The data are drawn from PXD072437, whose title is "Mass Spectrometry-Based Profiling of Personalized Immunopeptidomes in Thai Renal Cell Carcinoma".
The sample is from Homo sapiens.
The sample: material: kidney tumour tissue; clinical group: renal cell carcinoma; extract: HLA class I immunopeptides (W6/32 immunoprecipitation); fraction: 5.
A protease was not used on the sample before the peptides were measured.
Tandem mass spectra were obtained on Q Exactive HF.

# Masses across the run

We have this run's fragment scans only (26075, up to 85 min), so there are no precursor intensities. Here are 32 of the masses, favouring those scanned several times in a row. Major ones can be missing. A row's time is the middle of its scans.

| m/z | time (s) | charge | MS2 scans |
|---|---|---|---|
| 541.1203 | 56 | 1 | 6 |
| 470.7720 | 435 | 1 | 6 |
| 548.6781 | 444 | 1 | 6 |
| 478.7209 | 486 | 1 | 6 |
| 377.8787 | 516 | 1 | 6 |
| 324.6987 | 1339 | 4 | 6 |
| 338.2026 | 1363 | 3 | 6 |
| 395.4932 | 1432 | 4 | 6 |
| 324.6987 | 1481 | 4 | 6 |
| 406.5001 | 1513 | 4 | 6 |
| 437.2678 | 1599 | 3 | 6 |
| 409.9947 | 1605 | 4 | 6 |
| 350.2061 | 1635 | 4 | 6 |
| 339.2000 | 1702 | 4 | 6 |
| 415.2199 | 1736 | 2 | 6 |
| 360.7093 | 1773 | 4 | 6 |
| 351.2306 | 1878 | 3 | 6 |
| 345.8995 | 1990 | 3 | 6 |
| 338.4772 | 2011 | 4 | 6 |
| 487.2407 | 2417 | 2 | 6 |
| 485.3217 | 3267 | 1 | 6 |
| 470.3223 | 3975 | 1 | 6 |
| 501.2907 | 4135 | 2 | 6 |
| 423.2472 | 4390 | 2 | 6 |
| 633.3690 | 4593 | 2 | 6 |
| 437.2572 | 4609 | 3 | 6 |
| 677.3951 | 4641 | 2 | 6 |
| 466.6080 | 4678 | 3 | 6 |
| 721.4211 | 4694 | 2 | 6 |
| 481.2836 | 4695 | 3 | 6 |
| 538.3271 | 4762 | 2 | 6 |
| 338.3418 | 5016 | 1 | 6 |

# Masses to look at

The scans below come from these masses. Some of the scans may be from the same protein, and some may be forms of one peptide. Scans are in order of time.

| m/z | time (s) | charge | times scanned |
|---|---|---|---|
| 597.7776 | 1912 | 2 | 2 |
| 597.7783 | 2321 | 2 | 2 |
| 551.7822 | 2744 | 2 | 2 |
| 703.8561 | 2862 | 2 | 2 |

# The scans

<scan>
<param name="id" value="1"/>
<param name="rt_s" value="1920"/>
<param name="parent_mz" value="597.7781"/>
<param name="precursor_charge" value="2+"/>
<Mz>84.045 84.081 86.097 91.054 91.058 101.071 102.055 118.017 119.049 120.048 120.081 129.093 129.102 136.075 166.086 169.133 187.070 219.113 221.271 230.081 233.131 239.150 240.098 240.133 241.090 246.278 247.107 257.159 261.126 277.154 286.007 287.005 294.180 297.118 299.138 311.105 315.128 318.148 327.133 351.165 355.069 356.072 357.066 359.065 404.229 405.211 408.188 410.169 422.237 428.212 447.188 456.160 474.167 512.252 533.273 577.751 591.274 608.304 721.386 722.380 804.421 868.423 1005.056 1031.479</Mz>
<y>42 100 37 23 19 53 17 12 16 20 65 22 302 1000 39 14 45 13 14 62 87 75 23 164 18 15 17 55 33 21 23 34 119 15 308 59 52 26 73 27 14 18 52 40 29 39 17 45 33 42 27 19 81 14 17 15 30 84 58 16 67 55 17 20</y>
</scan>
Suggested sequence: YYM[Oxidation]IGEQKF 0.98
From: Nicotinamide N-methyltransferase (NNMT, P40261)
Ions assigned:
84.05	E-H2O immonium
84.08	K-NH3 immonium
86.10	L/I immonium
101.07	Q immonium
102.06	E immonium
120.08	F immonium
136.08	Y immonium
166.09	y1+
187.07	int(GE)
233.13	int(M[Oxidation]I-CO)
257.16	int(QK)
261.13	int(M[Oxidation]I)
277.15	y2-NH3+
294.18	y2+
297.12	int(GEQ-H2O)
299.14	a2+
311.11	int(YM[Oxidation])
315.13	int(GEQ)
318.15	int(M[Oxidation]IG)
327.13	b2+
404.23	y3-H2O+
405.21	y3-NH3+
410.17	b3-CH4SO+
422.24	y3+
428.21	int(IGEQ)
447.19	int(M[Oxidation]IGE)
456.16	b3-H2O+
474.17	b3+
533.27	y4-H2O+
591.27	y5-NH3+
608.30	y5+
721.39	y6+
804.42	y7-CH4SO+
868.42	y7+
1031.48	y8+

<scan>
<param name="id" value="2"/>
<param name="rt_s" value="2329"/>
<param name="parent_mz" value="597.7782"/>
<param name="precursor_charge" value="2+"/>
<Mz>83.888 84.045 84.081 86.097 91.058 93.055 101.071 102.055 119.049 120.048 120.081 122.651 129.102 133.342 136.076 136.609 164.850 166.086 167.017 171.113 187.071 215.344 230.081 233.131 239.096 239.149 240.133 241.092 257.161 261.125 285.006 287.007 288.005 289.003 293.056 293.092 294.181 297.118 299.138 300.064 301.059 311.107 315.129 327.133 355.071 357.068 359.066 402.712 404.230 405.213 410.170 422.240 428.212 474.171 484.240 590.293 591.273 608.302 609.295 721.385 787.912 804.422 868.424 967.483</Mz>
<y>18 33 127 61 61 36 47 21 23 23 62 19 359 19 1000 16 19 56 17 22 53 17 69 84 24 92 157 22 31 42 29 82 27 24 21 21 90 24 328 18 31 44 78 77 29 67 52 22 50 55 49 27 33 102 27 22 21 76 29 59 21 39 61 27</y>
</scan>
The same precursor as scan 1, but 7 min later. Shared peaks include scan 1's b2+, b3+, y1+, y2+, y3+, y5+, y6+ and y7+.
Suggested sequence: YYM[Oxidation]IGEQKF 0.95
From: Nicotinamide N-methyltransferase (NNMT, P40261)
Ions assigned:
84.05	E-H2O immonium
84.08	K-NH3 immonium
86.10	L/I immonium
101.07	Q immonium
102.06	E immonium
120.08	F immonium
136.08	Y immonium
166.09	y1+
171.11	int(IG)
187.07	int(GE)
233.13	int(M[Oxidation]I-CO)
257.16	int(QK)
261.13	int(M[Oxidation]I)
294.18	y2+
297.12	int(GEQ-H2O)
299.14	a2+
311.11	int(YM[Oxidation])
315.13	int(GEQ)
327.13	b2+
404.23	y3-H2O+
405.21	y3-NH3+
410.17	b3-CH4SO+
422.24	y3+
428.21	int(IGEQ)
474.17	b3+
590.29	y5-H2O+
591.27	y5-NH3+
608.30	y5+
721.39	y6+
804.42	y7-CH4SO+
868.42	y7+
967.48	y8-CH4SO+

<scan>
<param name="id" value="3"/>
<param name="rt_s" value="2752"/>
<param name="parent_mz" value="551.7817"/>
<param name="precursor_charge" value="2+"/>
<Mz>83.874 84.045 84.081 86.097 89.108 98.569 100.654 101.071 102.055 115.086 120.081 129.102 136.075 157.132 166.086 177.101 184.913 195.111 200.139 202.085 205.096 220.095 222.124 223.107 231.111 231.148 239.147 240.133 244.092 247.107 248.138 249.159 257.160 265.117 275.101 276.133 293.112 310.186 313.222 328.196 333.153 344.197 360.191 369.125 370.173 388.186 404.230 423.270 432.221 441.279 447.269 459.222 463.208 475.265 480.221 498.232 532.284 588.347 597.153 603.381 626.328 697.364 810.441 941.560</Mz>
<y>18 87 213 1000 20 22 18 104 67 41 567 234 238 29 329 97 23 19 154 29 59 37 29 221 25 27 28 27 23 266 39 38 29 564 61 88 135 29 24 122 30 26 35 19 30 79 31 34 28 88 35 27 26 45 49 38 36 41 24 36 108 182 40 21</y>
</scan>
Suggested sequence: EYIAKQFGF 0.99
From: Inositol 1,4,5-trisphosphate-gated calcium channel ITPR1 (ITPR1, Q14643)
Ions assigned:
84.05	E-H2O immonium
84.08	K-NH3 immonium
86.10	L/I immonium
101.07	Q immonium
102.06	a1+
120.08	F immonium
136.08	Y immonium
166.09	y1+
200.14	int(AK)
205.10	y2-H2O+
223.11	y2+
248.14	int(QF-CO)
257.16	int(KQ)
265.12	a2+
275.10	b2-H2O+
276.13	int(QF)
293.11	b2+
313.22	int(IAK)
328.20	int(AKQ)
333.15	int(QFG)
370.17	y3+
388.19	b3-H2O+
404.23	int(KQF)
432.22	b7-NH3++
441.28	int(IAKQ)
459.22	b4-H2O+
475.27	int(AKQF)
480.22	y4-H2O+
498.23	y4+
626.33	y5+
697.36	y6+
810.44	y7+

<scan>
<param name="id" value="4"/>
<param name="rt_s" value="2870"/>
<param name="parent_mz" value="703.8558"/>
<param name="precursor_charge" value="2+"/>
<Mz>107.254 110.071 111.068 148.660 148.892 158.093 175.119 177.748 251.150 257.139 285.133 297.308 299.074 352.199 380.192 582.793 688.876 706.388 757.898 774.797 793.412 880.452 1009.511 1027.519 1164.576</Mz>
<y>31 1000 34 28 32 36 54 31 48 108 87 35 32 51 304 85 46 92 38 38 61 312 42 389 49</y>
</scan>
Suggested sequence: [Acetyl]-SIHFSSPVFTSR 0.98
From: Keratin, type II cytoskeletal 7 (KRT7, P08729) (or a close relative)
Ions assigned:
110.07	H immonium
158.09	y1-NH3+
175.12	y1+
251.15	int(IH)
257.14	int(HF-CO)
285.13	int(HF)
352.20	a3+
380.19	b3+
582.79	y10++
706.39	y6+
793.41	y7+
880.45	y8+
1009.51	y9-H2O+
1027.52	y9+
1164.58	y10+

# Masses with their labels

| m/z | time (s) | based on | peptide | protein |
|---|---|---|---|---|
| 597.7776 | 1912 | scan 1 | YYM[Oxidation]IGEQKF | NNMT |
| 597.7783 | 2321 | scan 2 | YYM[Oxidation]IGEQKF | NNMT |
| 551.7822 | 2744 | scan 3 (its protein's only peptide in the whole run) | EYIAKQFGF | ITPR1 (rests on one peptide) |
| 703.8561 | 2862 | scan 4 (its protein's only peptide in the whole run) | [Acetyl]-SIHFSSPVFTSR | KRT7 (or a close relative) (rests on one peptide) |